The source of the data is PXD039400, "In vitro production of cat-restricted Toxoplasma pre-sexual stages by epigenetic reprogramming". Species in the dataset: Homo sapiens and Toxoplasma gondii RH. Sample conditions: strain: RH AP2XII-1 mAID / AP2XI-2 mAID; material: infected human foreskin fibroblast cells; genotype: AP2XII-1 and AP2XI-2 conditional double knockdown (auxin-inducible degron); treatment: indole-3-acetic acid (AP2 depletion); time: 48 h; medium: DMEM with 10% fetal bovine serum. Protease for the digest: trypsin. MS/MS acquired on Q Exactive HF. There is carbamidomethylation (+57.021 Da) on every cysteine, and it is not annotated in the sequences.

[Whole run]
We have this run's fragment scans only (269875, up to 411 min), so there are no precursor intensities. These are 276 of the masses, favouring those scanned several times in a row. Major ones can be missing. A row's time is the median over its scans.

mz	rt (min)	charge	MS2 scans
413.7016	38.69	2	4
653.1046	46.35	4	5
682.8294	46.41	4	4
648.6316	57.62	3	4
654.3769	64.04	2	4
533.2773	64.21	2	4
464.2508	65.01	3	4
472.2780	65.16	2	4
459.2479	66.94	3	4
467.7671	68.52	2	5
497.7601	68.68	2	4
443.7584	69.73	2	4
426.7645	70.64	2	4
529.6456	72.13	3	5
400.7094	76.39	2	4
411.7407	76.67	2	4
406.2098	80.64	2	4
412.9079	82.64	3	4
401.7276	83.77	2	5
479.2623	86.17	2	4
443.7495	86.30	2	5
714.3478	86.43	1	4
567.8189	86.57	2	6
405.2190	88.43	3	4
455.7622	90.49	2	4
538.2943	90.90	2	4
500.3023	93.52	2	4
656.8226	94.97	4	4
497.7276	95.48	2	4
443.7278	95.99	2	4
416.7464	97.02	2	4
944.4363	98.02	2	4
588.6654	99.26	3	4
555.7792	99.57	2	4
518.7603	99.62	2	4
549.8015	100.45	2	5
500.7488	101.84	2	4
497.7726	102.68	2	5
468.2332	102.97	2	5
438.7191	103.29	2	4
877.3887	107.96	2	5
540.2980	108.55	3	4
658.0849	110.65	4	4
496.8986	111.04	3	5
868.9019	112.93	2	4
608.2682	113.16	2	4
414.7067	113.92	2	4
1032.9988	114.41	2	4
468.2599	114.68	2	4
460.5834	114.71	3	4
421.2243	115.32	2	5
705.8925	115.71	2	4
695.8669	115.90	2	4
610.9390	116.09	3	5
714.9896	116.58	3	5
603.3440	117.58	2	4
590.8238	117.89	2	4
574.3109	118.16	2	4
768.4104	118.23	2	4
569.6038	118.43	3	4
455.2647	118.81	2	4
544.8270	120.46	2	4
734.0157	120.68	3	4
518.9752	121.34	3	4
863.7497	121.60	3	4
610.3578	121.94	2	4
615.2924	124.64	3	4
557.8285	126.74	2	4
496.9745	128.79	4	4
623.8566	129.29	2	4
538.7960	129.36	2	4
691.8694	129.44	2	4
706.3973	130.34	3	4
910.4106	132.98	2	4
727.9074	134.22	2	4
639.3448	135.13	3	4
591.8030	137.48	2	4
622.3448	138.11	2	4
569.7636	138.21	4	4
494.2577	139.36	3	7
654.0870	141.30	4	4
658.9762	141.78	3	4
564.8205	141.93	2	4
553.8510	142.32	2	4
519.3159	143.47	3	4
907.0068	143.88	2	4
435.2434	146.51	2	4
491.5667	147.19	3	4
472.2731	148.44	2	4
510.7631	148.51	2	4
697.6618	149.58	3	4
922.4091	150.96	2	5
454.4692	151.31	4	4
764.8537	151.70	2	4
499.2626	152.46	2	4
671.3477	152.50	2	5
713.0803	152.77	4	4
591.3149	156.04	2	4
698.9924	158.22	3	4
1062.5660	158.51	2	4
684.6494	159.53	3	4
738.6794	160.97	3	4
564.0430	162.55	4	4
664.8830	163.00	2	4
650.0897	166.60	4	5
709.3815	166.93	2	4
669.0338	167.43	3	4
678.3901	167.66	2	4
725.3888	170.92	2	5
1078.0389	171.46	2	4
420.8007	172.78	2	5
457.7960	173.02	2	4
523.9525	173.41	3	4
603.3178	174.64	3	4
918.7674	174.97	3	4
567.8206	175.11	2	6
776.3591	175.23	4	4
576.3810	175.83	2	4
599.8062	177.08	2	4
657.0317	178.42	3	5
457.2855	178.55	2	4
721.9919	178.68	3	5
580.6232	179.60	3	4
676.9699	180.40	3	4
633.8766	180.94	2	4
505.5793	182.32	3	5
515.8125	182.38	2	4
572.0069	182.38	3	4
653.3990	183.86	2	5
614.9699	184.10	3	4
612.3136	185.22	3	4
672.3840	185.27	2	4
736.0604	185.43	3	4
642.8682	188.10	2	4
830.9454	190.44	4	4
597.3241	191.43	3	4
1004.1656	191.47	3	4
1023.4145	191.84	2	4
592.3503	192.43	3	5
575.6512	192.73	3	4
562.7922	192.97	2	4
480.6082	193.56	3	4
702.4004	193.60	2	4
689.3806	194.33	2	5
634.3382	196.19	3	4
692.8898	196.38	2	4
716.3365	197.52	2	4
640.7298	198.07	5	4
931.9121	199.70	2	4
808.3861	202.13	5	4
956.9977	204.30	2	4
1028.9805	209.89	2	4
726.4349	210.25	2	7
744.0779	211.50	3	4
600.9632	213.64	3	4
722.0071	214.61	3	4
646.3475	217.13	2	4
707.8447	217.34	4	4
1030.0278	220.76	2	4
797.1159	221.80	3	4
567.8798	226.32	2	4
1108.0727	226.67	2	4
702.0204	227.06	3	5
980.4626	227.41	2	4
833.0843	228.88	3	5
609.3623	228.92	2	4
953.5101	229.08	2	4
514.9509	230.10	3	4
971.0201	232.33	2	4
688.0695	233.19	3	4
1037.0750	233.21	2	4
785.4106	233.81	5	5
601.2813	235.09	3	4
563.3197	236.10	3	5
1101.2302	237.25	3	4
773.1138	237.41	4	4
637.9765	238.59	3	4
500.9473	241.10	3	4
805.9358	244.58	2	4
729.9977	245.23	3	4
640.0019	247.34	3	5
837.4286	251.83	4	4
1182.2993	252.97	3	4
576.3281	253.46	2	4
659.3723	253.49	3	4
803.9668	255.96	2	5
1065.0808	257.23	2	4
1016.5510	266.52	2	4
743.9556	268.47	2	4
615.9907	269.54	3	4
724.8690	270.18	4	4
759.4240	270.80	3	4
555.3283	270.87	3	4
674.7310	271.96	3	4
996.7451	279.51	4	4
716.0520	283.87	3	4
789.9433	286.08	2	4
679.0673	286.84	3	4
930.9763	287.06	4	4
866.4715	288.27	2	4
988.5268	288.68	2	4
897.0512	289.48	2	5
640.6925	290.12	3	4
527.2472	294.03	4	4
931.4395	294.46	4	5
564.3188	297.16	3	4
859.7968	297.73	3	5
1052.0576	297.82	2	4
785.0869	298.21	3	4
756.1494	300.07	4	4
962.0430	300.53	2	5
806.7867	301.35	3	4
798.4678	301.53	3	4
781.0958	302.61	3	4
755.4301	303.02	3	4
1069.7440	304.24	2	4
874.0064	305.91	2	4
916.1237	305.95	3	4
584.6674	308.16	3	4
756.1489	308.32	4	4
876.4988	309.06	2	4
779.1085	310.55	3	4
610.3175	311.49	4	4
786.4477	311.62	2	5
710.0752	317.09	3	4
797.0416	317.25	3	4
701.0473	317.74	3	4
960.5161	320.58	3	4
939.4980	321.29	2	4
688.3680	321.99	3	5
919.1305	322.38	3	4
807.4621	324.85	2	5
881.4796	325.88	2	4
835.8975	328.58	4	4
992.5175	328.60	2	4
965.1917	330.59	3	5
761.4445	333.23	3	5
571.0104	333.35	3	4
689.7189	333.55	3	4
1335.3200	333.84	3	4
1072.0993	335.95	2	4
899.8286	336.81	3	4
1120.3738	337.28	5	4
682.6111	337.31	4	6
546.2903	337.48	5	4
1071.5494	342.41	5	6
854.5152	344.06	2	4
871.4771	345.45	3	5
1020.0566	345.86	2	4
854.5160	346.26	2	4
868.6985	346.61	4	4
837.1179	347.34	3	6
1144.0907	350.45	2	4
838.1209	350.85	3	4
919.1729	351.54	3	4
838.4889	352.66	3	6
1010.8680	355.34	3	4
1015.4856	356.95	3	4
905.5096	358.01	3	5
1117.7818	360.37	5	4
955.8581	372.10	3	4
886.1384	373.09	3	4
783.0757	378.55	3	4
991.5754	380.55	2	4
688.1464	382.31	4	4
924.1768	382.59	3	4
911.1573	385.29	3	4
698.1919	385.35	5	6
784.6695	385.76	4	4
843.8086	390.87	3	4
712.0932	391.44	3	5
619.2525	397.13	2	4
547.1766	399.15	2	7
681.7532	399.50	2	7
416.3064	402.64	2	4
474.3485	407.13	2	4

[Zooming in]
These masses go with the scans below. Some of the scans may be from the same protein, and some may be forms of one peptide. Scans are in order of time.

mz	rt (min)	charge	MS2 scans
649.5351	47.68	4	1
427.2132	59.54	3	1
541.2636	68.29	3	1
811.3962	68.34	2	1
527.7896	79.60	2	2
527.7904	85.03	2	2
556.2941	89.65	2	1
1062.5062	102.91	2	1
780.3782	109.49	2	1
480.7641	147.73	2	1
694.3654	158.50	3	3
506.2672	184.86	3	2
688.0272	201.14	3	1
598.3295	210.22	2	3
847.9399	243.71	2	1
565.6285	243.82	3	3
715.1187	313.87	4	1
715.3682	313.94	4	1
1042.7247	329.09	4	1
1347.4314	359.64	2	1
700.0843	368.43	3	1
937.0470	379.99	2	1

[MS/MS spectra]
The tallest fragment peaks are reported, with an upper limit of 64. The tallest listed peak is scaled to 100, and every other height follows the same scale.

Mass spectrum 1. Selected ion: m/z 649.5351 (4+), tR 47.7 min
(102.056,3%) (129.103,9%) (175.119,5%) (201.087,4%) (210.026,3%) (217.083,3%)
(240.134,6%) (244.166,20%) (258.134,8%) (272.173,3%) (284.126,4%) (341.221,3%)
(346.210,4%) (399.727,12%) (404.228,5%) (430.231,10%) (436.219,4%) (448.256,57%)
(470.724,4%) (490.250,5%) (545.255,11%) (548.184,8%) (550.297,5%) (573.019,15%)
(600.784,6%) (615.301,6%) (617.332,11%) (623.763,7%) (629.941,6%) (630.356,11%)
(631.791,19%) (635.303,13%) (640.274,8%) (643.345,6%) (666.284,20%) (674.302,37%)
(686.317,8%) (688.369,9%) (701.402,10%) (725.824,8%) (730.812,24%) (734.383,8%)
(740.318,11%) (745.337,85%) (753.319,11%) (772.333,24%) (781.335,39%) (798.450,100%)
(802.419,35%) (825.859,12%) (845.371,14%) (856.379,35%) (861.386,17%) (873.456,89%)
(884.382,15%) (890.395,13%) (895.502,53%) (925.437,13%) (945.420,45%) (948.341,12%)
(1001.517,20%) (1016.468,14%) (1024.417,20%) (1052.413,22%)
Assignments: y2 = 244.166, y4 = 430.231, y5 = 545.255, y6 = 674.302, y7 = 745.337, y9 = 945.420, y10 = 1016.468, y12 2+ = 623.763, b15 2+ = 825.859, b16 2+ = 861.386, y1-H2O = 129.103, y8-H2O = 856.379, b2-H2O = 240.134, b12-H2O 2+ = 666.284, b13-H2O 2+ = 730.812, b14-H2O 2+ = 781.335, a1 = 102.056, internal-GEP = 284.126
First choice: EKSEEKDSEEASETAAEAEDGEPK
Probability: 90%
Also possible: none found

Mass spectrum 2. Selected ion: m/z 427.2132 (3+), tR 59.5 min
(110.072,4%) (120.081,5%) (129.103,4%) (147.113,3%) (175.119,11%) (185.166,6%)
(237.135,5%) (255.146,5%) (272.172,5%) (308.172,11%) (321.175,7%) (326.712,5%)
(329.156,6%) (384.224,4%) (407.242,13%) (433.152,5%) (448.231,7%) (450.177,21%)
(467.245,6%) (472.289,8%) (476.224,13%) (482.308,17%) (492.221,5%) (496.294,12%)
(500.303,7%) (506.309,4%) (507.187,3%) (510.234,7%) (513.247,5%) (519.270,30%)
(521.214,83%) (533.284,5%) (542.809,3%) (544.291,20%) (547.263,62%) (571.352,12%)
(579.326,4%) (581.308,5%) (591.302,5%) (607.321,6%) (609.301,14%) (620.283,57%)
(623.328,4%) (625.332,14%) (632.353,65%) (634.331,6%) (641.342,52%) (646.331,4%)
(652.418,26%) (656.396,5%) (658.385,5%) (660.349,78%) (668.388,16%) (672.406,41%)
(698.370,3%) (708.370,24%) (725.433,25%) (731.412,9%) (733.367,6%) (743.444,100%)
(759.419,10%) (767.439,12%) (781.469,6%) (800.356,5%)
Assignments: y1 = 175.119, y3 = 450.177, y4 = 521.214, y5 = 620.283, y6 = 733.367, b3 = 329.156, b4 = 476.224, b5 = 547.263, b6 = 660.349, b7 = 759.419, y3-NH3 = 433.152, a4 = 448.231, a5 = 519.270, a6 = 632.353, immonium F = 120.081
First choice: GRDFALVACDR
Probability: 99%
Also possible: none found

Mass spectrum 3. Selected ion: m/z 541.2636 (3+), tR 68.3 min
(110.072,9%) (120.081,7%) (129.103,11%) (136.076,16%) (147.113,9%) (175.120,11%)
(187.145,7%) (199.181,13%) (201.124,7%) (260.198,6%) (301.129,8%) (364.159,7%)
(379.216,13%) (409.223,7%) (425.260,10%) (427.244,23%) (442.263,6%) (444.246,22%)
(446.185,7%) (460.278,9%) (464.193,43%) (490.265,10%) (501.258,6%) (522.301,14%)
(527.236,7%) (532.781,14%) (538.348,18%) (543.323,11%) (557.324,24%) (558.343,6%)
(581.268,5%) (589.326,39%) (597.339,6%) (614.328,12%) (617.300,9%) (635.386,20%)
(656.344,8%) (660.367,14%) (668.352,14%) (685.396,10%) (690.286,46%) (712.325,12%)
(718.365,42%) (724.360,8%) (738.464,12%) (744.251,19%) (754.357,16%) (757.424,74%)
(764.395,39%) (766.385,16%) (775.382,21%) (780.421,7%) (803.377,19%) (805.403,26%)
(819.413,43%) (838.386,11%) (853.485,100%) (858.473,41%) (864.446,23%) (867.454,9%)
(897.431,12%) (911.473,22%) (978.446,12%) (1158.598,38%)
Assignments: y1 = 147.113, y2 = 260.198, y4 = 460.278, y5 = 589.326, y6 = 718.365, y7 = 819.413, y10 = 1158.598, b3 = 464.193, b5 = 690.286, b6 = 803.377, y1-H2O = 129.103, y4-H2O = 442.263, b3-H2O = 446.185, a6 = 775.382, immonium H = 110.072, immonium Y = 136.076
First choice: YYHPELTEEEALK
Probability: 99%
Also possible: none found

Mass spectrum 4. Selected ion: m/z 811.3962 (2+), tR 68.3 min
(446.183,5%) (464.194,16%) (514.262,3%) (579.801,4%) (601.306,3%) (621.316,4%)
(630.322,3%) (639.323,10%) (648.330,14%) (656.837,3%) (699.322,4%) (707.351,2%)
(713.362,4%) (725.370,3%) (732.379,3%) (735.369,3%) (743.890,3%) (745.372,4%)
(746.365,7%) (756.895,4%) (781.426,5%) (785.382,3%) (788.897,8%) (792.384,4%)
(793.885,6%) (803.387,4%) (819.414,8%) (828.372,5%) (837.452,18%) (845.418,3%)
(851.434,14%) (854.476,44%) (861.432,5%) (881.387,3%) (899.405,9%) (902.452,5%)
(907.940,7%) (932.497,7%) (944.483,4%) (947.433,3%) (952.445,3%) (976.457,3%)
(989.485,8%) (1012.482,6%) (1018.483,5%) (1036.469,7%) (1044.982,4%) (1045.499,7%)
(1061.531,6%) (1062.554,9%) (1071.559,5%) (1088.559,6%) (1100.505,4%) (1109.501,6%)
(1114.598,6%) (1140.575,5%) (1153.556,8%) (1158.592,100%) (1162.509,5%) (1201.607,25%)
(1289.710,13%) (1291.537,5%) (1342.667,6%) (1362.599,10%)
The same neutral mass as scan 3, at another charge and at about the same time. Recurring here: that scan's b3, y7 and y10.
Assignments: y7 = 819.414, y8 = 932.497, y9 = 1061.531, y10 = 1158.592, y10 2+ = 579.801, y11 2+ = 648.330, b3 = 464.194, b9 = 1162.509, b11 = 1362.599, y10-H2O = 1140.575, y11-H2O 2+ = 639.323, b3-H2O = 446.183, internal-PELTEE = 699.322
First choice: YYHPELTEEEALK
Probability: 99%
Also possible: none found

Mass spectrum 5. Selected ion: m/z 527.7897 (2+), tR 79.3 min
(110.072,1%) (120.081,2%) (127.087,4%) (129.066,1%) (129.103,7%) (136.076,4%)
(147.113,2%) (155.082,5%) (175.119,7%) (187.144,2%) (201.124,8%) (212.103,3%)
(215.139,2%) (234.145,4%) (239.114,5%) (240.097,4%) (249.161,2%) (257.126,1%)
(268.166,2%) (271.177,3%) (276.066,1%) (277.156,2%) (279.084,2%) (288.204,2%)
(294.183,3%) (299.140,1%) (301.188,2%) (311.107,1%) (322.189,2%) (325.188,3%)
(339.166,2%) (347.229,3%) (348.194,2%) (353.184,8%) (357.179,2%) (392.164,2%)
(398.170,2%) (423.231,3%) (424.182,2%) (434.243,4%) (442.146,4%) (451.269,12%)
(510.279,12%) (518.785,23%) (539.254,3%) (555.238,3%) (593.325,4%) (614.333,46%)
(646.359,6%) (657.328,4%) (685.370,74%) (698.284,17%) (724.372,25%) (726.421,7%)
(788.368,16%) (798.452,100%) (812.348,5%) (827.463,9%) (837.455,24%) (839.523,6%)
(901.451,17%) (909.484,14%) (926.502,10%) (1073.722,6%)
Assignments: y1 = 175.119, y2 = 288.204, y3 = 451.269, y4 = 614.333, y5 = 685.370, y6 = 798.452, y7 = 926.502, b2 = 257.126, y2-NH3 = 271.177, y3-NH3 = 434.243, y7-NH3 = 909.484, b2-H2O = 239.114, b2-NH3 = 240.097, b3-NH3 = 353.184, b4-H2O = 423.231, precursor-H2O 2+ = 518.785, internal-YL-CO = 249.161, internal-YL = 277.156, internal-LAY = 348.194, internal-AYY = 398.170, immonium Y = 136.076
First choice: QQLAYYLR
Probability: 99%
Also possible: none found
Further peaks fit a co-eluting peptide: GPLMM(+15.99)YISK, 2+, precursor 528.27. Ions: y1 = 147.113, b2 = 155.082, y2 = 234.145, b3 = 268.166, y3 = 347.229, y5 = 657.328, y6 = 788.368, y7 = 901.451

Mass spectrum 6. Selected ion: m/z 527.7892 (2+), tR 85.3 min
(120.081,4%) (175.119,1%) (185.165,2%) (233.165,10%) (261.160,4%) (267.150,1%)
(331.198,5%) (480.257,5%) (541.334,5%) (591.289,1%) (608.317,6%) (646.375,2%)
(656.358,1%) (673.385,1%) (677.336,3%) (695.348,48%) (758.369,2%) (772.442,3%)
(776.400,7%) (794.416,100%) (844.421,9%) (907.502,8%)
Assignments: y1 = 175.119, y4 = 480.257, y5 = 608.317, y6 = 695.348, y7 = 794.416, y8 = 907.502, b2 = 261.160, y5-NH3 = 591.289, y6-H2O = 677.336, y7-H2O = 776.400, a2 = 233.165, immonium F = 120.081
First choice: FIVSQASFR
Probability: 99%
Also possible: none found

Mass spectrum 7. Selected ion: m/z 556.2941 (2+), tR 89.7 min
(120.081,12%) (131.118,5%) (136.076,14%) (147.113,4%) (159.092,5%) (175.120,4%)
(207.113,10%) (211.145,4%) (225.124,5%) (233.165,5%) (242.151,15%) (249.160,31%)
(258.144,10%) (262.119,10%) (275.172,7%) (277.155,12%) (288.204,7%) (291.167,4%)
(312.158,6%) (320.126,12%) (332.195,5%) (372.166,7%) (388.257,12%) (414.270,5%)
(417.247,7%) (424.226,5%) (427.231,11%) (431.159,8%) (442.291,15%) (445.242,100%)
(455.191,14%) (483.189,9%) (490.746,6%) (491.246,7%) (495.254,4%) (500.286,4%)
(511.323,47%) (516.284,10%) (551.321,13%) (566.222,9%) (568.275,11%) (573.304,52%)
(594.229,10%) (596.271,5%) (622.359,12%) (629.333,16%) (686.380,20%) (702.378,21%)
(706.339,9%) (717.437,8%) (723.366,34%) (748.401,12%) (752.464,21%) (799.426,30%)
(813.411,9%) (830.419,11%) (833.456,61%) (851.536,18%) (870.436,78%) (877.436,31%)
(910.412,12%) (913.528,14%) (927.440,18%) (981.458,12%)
Assignments: y1 = 147.113, y2 = 275.172, y3 = 388.257, y4 = 551.321, y6 = 723.366, y7 = 870.436, b2 = 242.151, y2-NH3 = 258.144, y6-NH3 = 706.339, y8-H2O 2+ = 490.746, b2-NH3 = 225.124, internal-FGD = 320.126, internal-FGDY = 483.189, immonium F = 120.081, immonium Y = 136.076
First choice: LQFGDYIQK
Probability: 99%
Also possible: none found
Further peaks fit a co-eluting peptide: YIFIGAPGSGK, 2+, precursor 555.30. Ions: b2 = 277.155, y3 = 291.167, b3 = 424.226, y5 = 445.242, y7 = 573.304, y9 = 833.456

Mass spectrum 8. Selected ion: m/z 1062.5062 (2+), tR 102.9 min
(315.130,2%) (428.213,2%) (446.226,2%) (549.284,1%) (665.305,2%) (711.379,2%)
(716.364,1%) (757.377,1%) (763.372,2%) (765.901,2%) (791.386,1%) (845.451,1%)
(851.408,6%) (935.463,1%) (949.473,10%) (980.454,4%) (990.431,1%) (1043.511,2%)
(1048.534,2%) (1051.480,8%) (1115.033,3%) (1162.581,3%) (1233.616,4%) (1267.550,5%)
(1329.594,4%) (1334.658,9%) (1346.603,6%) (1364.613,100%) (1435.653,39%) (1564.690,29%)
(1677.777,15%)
Assignments: y6 = 665.305, y8 = 851.408, y9 = 980.454, y10 = 1051.480, y12 = 1267.550, y13 = 1364.613, y14 = 1435.653, y15 = 1564.690, y16 = 1677.777, b5 = 446.226, y13-H2O = 1346.603, b4-H2O = 315.130, b5-H2O = 428.213
First choice: SSSALLEAPSEAESVSACATR selected as M+1
Probability: 90%
Also possible: none found

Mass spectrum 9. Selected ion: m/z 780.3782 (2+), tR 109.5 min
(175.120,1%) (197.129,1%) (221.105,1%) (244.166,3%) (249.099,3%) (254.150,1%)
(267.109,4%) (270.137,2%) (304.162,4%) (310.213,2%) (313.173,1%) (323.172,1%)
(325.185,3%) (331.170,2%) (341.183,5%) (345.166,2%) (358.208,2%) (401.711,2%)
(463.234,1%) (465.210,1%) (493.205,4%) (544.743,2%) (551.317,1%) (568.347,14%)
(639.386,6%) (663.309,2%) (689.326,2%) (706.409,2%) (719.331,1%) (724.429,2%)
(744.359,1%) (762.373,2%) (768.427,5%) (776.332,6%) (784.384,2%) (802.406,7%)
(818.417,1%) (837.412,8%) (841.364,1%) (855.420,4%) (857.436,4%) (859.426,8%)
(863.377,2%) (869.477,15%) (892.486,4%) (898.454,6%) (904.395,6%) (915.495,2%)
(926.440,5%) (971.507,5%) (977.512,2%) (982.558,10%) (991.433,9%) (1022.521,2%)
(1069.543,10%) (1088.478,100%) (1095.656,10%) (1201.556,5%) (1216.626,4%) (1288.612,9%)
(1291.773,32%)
Assignments: y1 = 175.120, y2 = 304.162, y7 = 776.332, y9 = 904.395, y10 = 991.433, y11 = 1088.478, y11 2+ = 544.743, y12 = 1201.556, y13 = 1288.612, b11 = 898.454, b3-H2O = 254.150, b4-H2O = 341.183, b6-H2O = 551.317, a3 = 244.166
First choice: ASLSLPSGAGGWGDER
Probability: 99%
Also possible: none found

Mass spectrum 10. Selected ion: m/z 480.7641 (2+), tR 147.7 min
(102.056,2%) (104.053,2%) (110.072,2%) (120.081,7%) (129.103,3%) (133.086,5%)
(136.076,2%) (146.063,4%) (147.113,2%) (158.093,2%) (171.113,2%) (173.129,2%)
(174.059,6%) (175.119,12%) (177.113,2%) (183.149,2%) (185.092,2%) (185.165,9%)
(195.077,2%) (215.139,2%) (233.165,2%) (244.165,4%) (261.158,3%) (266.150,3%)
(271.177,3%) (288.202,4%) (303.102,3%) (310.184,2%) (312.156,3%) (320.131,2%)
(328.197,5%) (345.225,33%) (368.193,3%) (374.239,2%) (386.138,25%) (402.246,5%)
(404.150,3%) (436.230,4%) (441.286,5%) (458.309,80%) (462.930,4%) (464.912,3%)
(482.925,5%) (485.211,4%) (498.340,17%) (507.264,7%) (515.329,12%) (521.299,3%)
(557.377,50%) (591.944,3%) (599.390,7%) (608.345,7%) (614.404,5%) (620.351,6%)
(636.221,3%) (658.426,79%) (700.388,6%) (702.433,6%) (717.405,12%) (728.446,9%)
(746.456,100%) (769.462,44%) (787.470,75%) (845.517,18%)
Assignments: y1 = 175.119, y2 = 288.202, y3 = 345.225, y4 = 458.309, y5 = 557.377, y6 = 658.426, y7 = 787.470, b1 = 174.059, b2 = 303.102, b3 = 404.150, y1-NH3 = 158.093, y2-NH3 = 271.177, y3-NH3 = 328.197, y4-NH3 = 441.286, y7-H2O = 769.462, b3-H2O = 386.138, b4-H2O = 485.211, a1 = 146.063, internal-IG = 171.113, immonium E = 102.056, immonium M = 104.053
First choice: (+42.01)-METVIGIR
Probability: 99%
Also possible: none found

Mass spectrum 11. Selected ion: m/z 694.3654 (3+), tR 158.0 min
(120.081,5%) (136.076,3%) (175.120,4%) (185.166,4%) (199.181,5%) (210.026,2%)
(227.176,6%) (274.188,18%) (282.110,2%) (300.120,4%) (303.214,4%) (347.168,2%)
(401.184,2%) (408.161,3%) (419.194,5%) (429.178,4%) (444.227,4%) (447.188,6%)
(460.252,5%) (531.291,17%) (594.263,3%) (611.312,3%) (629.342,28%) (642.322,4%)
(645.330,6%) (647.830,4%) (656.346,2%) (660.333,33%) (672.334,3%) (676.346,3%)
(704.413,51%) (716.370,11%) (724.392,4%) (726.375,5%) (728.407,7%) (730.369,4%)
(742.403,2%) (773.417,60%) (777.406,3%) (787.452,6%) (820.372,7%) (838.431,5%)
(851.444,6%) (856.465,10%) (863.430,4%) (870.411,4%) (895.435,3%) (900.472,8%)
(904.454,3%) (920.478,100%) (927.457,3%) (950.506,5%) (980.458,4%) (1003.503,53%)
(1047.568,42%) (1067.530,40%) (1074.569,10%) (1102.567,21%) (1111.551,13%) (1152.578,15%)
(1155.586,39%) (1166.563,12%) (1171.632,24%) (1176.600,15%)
Assignments: y1 = 175.120, y3 = 347.168, y4 = 460.252, y6 = 645.330, y7 = 716.370, y8 = 863.430, y11 = 1166.563, y12 2+ = 647.830, y15 2+ = 820.372, b2 = 227.176, y11-CH4SO = 1102.567, a2 = 199.181, immonium F = 120.081
First choice: LLLVDDDKVM(+15.99)GFAGQIGDR selected as M+3
Probability: 90%
Also possible: none found

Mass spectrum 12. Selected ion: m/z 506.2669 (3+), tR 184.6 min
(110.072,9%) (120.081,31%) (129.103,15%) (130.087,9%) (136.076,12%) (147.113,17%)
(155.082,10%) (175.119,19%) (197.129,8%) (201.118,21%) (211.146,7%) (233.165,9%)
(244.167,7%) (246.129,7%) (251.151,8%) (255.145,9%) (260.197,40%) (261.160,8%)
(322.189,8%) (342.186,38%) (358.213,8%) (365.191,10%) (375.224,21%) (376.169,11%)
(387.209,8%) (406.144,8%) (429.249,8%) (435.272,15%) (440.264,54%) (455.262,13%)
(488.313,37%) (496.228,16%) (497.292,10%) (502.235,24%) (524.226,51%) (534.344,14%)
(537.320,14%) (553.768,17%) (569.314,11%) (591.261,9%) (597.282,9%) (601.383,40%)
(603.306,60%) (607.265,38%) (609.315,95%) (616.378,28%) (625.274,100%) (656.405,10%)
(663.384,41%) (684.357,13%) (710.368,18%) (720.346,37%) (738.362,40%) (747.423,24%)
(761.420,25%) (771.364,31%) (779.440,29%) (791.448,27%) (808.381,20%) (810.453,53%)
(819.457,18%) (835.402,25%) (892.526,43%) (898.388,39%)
Assignments: y1 = 147.113, y2 = 260.197, y3 = 375.224, y4 = 488.313, y5 = 601.383, y6 = 761.420, y1-H2O = 129.103, y1-NH3 = 130.087, y7-NH3 2+ = 429.249, b5-H2O = 524.226, b6-H2O = 625.274, b7-H2O = 738.362, b8-H2O = 898.388, internal-LCL = 387.209, internal-CLLD = 502.235, immonium H = 110.072, immonium F = 120.081
First choice: EAGFHTLCLLDIK
Probability: 90%
Also possible: none found

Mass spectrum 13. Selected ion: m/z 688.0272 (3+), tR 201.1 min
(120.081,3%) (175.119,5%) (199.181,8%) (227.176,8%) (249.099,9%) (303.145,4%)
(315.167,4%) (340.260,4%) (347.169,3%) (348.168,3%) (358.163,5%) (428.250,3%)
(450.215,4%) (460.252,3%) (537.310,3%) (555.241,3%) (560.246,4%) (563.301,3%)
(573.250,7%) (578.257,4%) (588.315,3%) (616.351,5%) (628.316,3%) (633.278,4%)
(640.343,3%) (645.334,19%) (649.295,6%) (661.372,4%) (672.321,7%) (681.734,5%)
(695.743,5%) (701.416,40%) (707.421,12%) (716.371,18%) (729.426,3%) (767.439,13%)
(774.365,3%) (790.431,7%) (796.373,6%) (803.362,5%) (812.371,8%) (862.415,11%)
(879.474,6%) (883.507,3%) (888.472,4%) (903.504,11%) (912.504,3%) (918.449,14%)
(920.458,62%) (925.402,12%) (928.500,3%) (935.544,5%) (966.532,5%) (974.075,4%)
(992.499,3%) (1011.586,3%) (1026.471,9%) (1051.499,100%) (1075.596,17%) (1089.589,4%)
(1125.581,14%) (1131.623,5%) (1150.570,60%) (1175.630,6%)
Assignments: y1 = 175.119, y3 = 347.169, y4 = 460.252, y5 = 588.315, y6 = 645.334, y7 = 716.371, y9 = 920.458, y10 = 1051.499, y11 = 1150.570, y15 2+ = 812.371, y17 2+ = 918.449, b2 = 227.176, b3 = 340.260, b8 = 912.504, b10-NH3 = 1125.581, b10-NH3 2+ = 563.301, a2 = 199.181, immonium F = 120.081
First choice: LLLVDDDKVMGFAGQIGDR
Probability: 99%
Also possible: none found

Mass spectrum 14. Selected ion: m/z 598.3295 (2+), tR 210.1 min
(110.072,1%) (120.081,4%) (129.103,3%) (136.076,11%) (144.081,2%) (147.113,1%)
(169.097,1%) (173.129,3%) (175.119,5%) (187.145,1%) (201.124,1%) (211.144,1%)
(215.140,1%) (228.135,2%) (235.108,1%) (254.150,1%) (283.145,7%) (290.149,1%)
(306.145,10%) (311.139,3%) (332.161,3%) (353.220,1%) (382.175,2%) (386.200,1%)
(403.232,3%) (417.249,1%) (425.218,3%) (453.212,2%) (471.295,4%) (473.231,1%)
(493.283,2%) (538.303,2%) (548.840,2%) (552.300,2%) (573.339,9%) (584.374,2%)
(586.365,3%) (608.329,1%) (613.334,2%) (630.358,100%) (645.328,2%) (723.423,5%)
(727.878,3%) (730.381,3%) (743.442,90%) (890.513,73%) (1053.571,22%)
Assignments: y1 = 175.119, y2 = 290.149, y3 = 403.232, y5 = 573.339, y6 = 630.358, y7 = 743.442, y8 = 890.513, y9 = 1053.571, b3 = 306.145, b4 = 453.212, y3-NH3 = 386.200, y6-NH3 = 613.334, a4 = 425.218, internal-LGG = 228.135, internal-AY = 235.108, internal-YF-CO = 283.145, internal-YF = 311.139, internal-AYF = 382.175, immonium F = 120.081, immonium Y = 136.076
First choice: AAYFLGGLLDR
Probability: 99%
Also possible: none found

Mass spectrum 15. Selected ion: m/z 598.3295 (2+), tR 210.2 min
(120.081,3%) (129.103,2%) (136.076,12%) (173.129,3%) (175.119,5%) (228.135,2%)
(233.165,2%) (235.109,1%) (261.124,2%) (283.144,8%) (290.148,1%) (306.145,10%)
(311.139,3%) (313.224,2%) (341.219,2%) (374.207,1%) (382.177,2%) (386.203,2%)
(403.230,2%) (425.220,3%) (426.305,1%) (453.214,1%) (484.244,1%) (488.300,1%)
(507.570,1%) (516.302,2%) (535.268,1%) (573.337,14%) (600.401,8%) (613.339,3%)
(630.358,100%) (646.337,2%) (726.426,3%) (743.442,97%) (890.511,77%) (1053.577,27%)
The same precursor as scan 14 and at about the same time. Shared peaks include that scan's y1, y2, y3, y5, y6, y7, y8 and y9.
Assignments: y1 = 175.119, y2 = 290.148, y3 = 403.230, y5 = 573.337, y6 = 630.358, y7 = 743.442, y8 = 890.511, y9 = 1053.577, b3 = 306.145, b4 = 453.214, y3-NH3 = 386.203, a4 = 425.220, internal-LGG = 228.135, internal-AY = 235.109, internal-YF-CO = 283.144, internal-YF = 311.139, internal-LGGL = 341.219, internal-AYF = 382.177, immonium F = 120.081, immonium Y = 136.076
First choice: AAYFLGGLLDR
Probability: 99%
Also possible: none found

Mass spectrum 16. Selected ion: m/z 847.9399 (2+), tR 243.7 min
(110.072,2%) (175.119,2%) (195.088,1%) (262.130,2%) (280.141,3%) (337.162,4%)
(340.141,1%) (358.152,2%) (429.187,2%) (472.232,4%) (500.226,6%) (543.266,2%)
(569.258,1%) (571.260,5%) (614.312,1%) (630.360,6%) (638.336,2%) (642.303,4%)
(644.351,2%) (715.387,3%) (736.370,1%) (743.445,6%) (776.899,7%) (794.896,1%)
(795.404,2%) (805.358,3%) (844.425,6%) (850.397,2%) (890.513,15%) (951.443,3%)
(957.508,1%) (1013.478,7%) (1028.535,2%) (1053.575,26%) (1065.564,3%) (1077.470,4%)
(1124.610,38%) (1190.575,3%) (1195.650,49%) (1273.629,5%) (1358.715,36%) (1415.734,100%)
Relative to scan 14, the neutral mass is about 499.22 Da heavier. Shared peaks include scan 14's y1, y6, y7, y8 and y9. Shifted by that mass: scan 14's b3 to 805.358 (b8 here).
Assignments: y1 = 175.119, y6 = 630.360, y7 = 743.445, y8 = 890.513, y9 = 1053.575, y10 = 1124.610, y11 = 1195.650, y12 = 1358.715, y13 = 1415.734, y14 2+ = 776.899, b3 = 280.141, b4 = 337.162, b5 = 500.226, b6 = 571.260, b7 = 642.303, b8 = 805.358, b3-H2O = 262.130, a5 = 472.232, a6 = 543.266, internal-HG = 195.088, internal-HGY = 358.152, internal-AHGY = 429.187, immonium H = 110.072
First choice: AAHGYAAYFLGGLLDR
Probability: 99%
Also possible: none found

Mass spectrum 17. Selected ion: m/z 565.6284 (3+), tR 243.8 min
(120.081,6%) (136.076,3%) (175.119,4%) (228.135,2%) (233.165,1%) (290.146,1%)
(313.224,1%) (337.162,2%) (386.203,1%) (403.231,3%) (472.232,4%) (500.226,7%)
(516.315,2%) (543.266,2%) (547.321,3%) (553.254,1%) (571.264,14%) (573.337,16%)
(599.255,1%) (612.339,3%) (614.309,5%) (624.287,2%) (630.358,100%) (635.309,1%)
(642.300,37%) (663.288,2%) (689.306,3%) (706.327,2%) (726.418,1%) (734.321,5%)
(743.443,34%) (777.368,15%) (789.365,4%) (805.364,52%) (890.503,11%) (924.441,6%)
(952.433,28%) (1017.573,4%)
The same neutral mass as scan 16, at another charge and at about the same time. Shared peaks include that scan's b5, b6, b7, b8, y1, y6, y7 and y8.
Assignments: y1 = 175.119, y2 = 290.146, y3 = 403.231, y4 = 516.315, y5 = 573.337, y6 = 630.358, y7 = 743.443, y8 = 890.503, b4 = 337.162, b5 = 500.226, b6 = 571.264, b7 = 642.300, b8 = 805.364, b9 = 952.433, y3-NH3 = 386.203, y7-NH3 = 726.418, b6-H2O = 553.254, b7-H2O = 624.287, a5 = 472.232, a6 = 543.266, a7 = 614.309, a8 = 777.368, a9 = 924.441, internal-LGG = 228.135, immonium F = 120.081, immonium Y = 136.076
First choice: AAHGYAAYFLGGLLDR
Probability: 99%
Also possible: none found

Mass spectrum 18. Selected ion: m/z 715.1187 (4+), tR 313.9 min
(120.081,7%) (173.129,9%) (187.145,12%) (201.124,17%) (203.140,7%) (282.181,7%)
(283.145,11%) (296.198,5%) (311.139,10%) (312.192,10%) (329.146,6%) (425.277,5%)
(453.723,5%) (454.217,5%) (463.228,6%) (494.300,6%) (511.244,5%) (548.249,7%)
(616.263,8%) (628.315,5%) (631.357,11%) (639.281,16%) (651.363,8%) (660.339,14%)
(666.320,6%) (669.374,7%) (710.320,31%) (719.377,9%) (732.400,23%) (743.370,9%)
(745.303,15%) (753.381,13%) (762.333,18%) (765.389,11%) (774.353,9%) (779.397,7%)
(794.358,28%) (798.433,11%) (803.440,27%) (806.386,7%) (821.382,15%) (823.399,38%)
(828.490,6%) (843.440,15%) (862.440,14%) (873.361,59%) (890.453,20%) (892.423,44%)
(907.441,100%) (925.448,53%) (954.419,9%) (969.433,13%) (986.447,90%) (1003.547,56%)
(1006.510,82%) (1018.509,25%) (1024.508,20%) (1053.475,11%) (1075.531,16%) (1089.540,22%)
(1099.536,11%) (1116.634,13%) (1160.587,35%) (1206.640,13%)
Assignments: y7 = 890.453, y8 = 1018.509, y9 = 1089.540, y10 = 1160.587, b6 = 616.263, b7 = 745.303, b8 = 873.361, b9 = 986.447, b10 = 1099.536, b3-H2O = 283.145, b9-NH3 = 969.433, immonium F = 120.081
First choice: KGDEGEEQLLVDLTGLAAQHCFSVLK
Probability: 90%
Also possible: none found

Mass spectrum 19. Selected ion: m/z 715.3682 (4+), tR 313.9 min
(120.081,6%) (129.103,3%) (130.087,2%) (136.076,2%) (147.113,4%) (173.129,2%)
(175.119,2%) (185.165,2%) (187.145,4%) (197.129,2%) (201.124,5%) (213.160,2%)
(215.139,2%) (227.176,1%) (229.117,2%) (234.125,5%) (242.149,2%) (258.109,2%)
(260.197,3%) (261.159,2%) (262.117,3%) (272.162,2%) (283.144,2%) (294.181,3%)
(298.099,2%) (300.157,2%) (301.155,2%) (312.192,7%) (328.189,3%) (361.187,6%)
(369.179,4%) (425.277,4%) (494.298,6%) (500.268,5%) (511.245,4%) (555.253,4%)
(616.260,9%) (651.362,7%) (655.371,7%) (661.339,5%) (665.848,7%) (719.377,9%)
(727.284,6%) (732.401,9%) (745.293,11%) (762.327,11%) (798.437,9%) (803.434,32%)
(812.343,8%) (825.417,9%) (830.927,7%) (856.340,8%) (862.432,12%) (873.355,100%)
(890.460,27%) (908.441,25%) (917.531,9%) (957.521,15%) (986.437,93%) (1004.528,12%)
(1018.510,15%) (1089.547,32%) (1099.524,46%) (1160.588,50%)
Assignments: y1 = 147.113, y2 = 260.197, y7 = 890.460, y8 = 1018.510, y9 = 1089.547, y10 = 1160.588, y12 2+ = 665.848, b3 = 301.155, b6 = 616.260, b7 = 745.293, b8 = 873.355, b9 = 986.437, b10 = 1099.524, y1-H2O = 129.103, y1-NH3 = 130.087, y4-NH3 2+ = 215.139, b3-H2O = 283.144, b7-H2O = 727.284, b8-NH3 = 856.340, internal-LV-CO = 185.165, internal-DL-CO = 201.124, internal-LV = 213.160, internal-LL = 227.176, internal-DL = 229.117, internal-QL = 242.149, internal-EQ = 258.109, internal-LTG = 272.162, immonium F = 120.081
First choice: KGDEGEEQLLVDLTGLAAQHCFSVLK selected as M+1
Probability: 99%
Also possible: none found

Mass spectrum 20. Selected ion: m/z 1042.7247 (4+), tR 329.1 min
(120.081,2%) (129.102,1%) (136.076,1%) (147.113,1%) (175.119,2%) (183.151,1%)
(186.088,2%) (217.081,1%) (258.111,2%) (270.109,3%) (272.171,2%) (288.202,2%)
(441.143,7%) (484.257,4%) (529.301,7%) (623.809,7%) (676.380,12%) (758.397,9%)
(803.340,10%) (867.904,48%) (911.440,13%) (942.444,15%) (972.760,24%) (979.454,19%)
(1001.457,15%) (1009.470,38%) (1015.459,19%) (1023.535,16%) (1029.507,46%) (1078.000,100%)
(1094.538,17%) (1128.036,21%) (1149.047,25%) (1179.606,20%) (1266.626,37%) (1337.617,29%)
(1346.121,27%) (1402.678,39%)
Assignments: y1 = 175.119, y2 = 272.171, y5 = 529.301, y6 = 676.380, y9 = 1029.507, y15 2+ = 867.904, y18 2+ = 1009.470, y19 2+ = 1078.000, y12-H2O = 1402.678, internal-GQ = 186.088, internal-SE = 217.081, immonium F = 120.081, immonium Y = 136.076
First choice: GDSETLGQESAASMLCYIVHGPEPGCMFLSEHFVSAPR selected as M+1
Probability: 55%
Also possible: GDSETLGQ(+0.98)ESAASMLCYIVHGPEPGCMFLSEHFVSAPR (confidence 5%)
The 1 Da shift has two readings: isotope or deamidation.

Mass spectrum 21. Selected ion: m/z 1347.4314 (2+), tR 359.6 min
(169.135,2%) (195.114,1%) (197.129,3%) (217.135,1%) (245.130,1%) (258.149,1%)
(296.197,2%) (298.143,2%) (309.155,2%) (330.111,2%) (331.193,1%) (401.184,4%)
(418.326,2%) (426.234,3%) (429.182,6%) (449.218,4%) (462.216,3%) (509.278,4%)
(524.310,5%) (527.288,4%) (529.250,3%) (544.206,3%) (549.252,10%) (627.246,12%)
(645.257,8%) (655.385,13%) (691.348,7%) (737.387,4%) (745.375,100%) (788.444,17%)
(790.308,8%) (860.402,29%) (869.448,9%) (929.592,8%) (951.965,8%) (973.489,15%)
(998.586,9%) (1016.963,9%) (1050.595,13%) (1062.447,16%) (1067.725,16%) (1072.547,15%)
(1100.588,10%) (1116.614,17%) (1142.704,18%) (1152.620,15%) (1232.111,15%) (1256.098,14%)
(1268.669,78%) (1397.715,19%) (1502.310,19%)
Assignments: -
First choice: none found

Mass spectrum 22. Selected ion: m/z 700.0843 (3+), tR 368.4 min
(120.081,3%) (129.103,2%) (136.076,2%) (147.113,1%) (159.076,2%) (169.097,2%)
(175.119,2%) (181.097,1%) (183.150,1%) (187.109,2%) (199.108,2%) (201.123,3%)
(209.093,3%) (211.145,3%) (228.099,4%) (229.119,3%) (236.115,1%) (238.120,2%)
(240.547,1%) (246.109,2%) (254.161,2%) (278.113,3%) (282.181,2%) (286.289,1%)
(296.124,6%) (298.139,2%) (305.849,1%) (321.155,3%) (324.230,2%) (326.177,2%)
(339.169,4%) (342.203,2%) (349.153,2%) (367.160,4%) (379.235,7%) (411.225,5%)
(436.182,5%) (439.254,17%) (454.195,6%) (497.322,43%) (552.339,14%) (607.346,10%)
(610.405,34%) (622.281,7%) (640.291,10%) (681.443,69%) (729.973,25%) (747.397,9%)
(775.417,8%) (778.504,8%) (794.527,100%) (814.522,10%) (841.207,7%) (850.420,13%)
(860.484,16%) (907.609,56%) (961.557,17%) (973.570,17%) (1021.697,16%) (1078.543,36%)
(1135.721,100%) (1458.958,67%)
Assignments: y1 = 147.113, y4 = 497.322, y5 = 610.405, y6 = 681.443, y7 = 794.527, y8 = 907.609, y10 = 1135.721, y13 2+ = 729.973, b7 = 640.291, b11 = 1078.543, y1-H2O = 129.103, b2-H2O = 209.093, b3-H2O = 296.124, b4-H2O = 367.160, b5-H2O = 454.195, b7-H2O = 622.281, a2 = 199.108, internal-SA = 159.076, internal-PA = 169.097, internal-PL-CO = 183.150, internal-ID-CO = 201.123, internal-PL = 211.145, internal-SAS-H2O = 228.099, internal-ID = 229.119, internal-SAS = 246.109, internal-PR = 254.161, internal-APL = 282.181, internal-PLI = 324.230, internal-LID = 342.203, internal-PAPL = 379.235, internal-PLID = 439.254, internal-PLIDL = 552.339, internal-PAPLID = 607.346
First choice: EPSASPAPLIDLLLAIPRPK
Probability: 99%
Also possible: none found

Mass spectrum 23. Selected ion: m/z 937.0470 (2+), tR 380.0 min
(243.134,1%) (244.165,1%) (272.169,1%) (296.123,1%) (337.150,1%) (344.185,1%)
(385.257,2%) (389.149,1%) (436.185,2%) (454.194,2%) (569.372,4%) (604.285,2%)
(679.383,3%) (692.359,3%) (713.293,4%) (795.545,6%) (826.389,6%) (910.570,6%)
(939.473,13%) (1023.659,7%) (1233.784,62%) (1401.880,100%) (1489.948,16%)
Compared with scan 22, this peptide measures about 225.15 Da lighter. Shifted by that mass: that scan's y4 to 272.169 (y2 here), y5 to 385.257 (y3 here), y7 to 569.372 (y5 here), y10 to 910.570 (y8 here).
Assignments: y2 = 272.169, y3 = 385.257, y5 = 569.372, y7 = 795.545, y8 = 910.570, y9 = 1023.659, y11 = 1233.784, y13 = 1401.880, b3-H2O = 296.123, b5-H2O = 454.194
First choice: EPSASPAPLIDLLLAIPR
Probability: 90%
Also possible: none found

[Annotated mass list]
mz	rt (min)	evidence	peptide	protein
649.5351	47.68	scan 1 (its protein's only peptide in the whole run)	EKSEEKDSEEASETAAEAEDGEPK	AP2 domain transcription factor AP2VIIb-2 (V4YUV5) (rests on one peptide)
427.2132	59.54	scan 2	GRDFALVACDR	Proteasome subunit beta (B9PX34)
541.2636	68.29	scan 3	YYHPELTEEEALK	Proteasome subunit beta (B9PX34)
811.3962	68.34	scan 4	YYHPELTEEEALK	Proteasome subunit beta (B9PX34)
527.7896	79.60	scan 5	QQLAYYLR	Proteasome subunit beta (B9PX34)
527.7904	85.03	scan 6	FIVSQASFR	Proteasome subunit beta (B9PX34)
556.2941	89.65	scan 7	LQFGDYIQK	Proteasome subunit beta (B9PX34)
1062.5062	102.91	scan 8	SSSALLEAPSEAESVSACATR selected as M+1	Thrombospondin type 1 domain-containing protein (A0A125YSS9)
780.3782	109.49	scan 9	ASLSLPSGAGGWGDER	Thrombospondin type 1 domain-containing protein (A0A125YSS9)
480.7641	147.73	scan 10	(+42.01)-METVIGIR	Proteasome subunit beta (B9PX34)
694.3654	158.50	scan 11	LLLVDDDKVM(+15.99)GFAGQIGDR selected as M+3	Proteasome subunit beta (B9PX34)
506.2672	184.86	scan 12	EAGFHTLCLLDIK	-
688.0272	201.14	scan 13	LLLVDDDKVMGFAGQIGDR	Proteasome subunit beta (B9PX34)
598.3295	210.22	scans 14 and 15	AAYFLGGLLDR	Proteasome subunit beta (B9PX34)
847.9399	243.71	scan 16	AAHGYAAYFLGGLLDR	Proteasome subunit beta (B9PX34)
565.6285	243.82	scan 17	AAHGYAAYFLGGLLDR	Proteasome subunit beta (B9PX34)
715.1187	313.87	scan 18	KGDEGEEQLLVDLTGLAAQHCFSVLK	16S rRNA (uracil(1498)-N(3))-methyltransferase (V4Z287)
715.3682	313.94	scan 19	KGDEGEEQLLVDLTGLAAQHCFSVLK selected as M+1	16S rRNA (uracil(1498)-N(3))-methyltransferase (V4Z287)
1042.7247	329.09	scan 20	GDSETLGQESAASMLCYIVHGPEPGCMFLSEHFVSAPR selected as M+1 (uncertain)	Thrombospondin type 1 domain-containing protein (A0A125YSS9), if the peptide is right
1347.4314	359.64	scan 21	unlabelled	-
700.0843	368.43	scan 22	EPSASPAPLIDLLLAIPRPK	16S rRNA (uracil(1498)-N(3))-methyltransferase (V4Z287)
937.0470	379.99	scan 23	EPSASPAPLIDLLLAIPR	16S rRNA (uracil(1498)-N(3))-methyltransferase (V4Z287)

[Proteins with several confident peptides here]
- Scans 2, 3, 4, 5, 6, 7, 10, 11, 13, 14, 15, 16 and 17: 9 peptides of Proteasome subunit beta (BN1205_058240, B9PX34, Toxoplasma gondii). These scans cover residues 1-19, 35-62, 86-93, 128-156 and 169-177 of its 191 residues.
- Scans 8 and 9: 2 peptides of Thrombospondin type 1 domain-containing protein (BN1205_039400, A0A125YSS9, Toxoplasma gondii). These scans cover residues 68-88 and 269-284 of its 876 residues. Scan 20 may belong here too.
- Scans 18, 19, 22 and 23: 3 peptides of 16S rRNA (uracil(1498)-N(3))-methyltransferase (BN1205_039230, V4Z287, Toxoplasma gondii). These scans cover residues 33-58 and 100-119 of its 475 residues.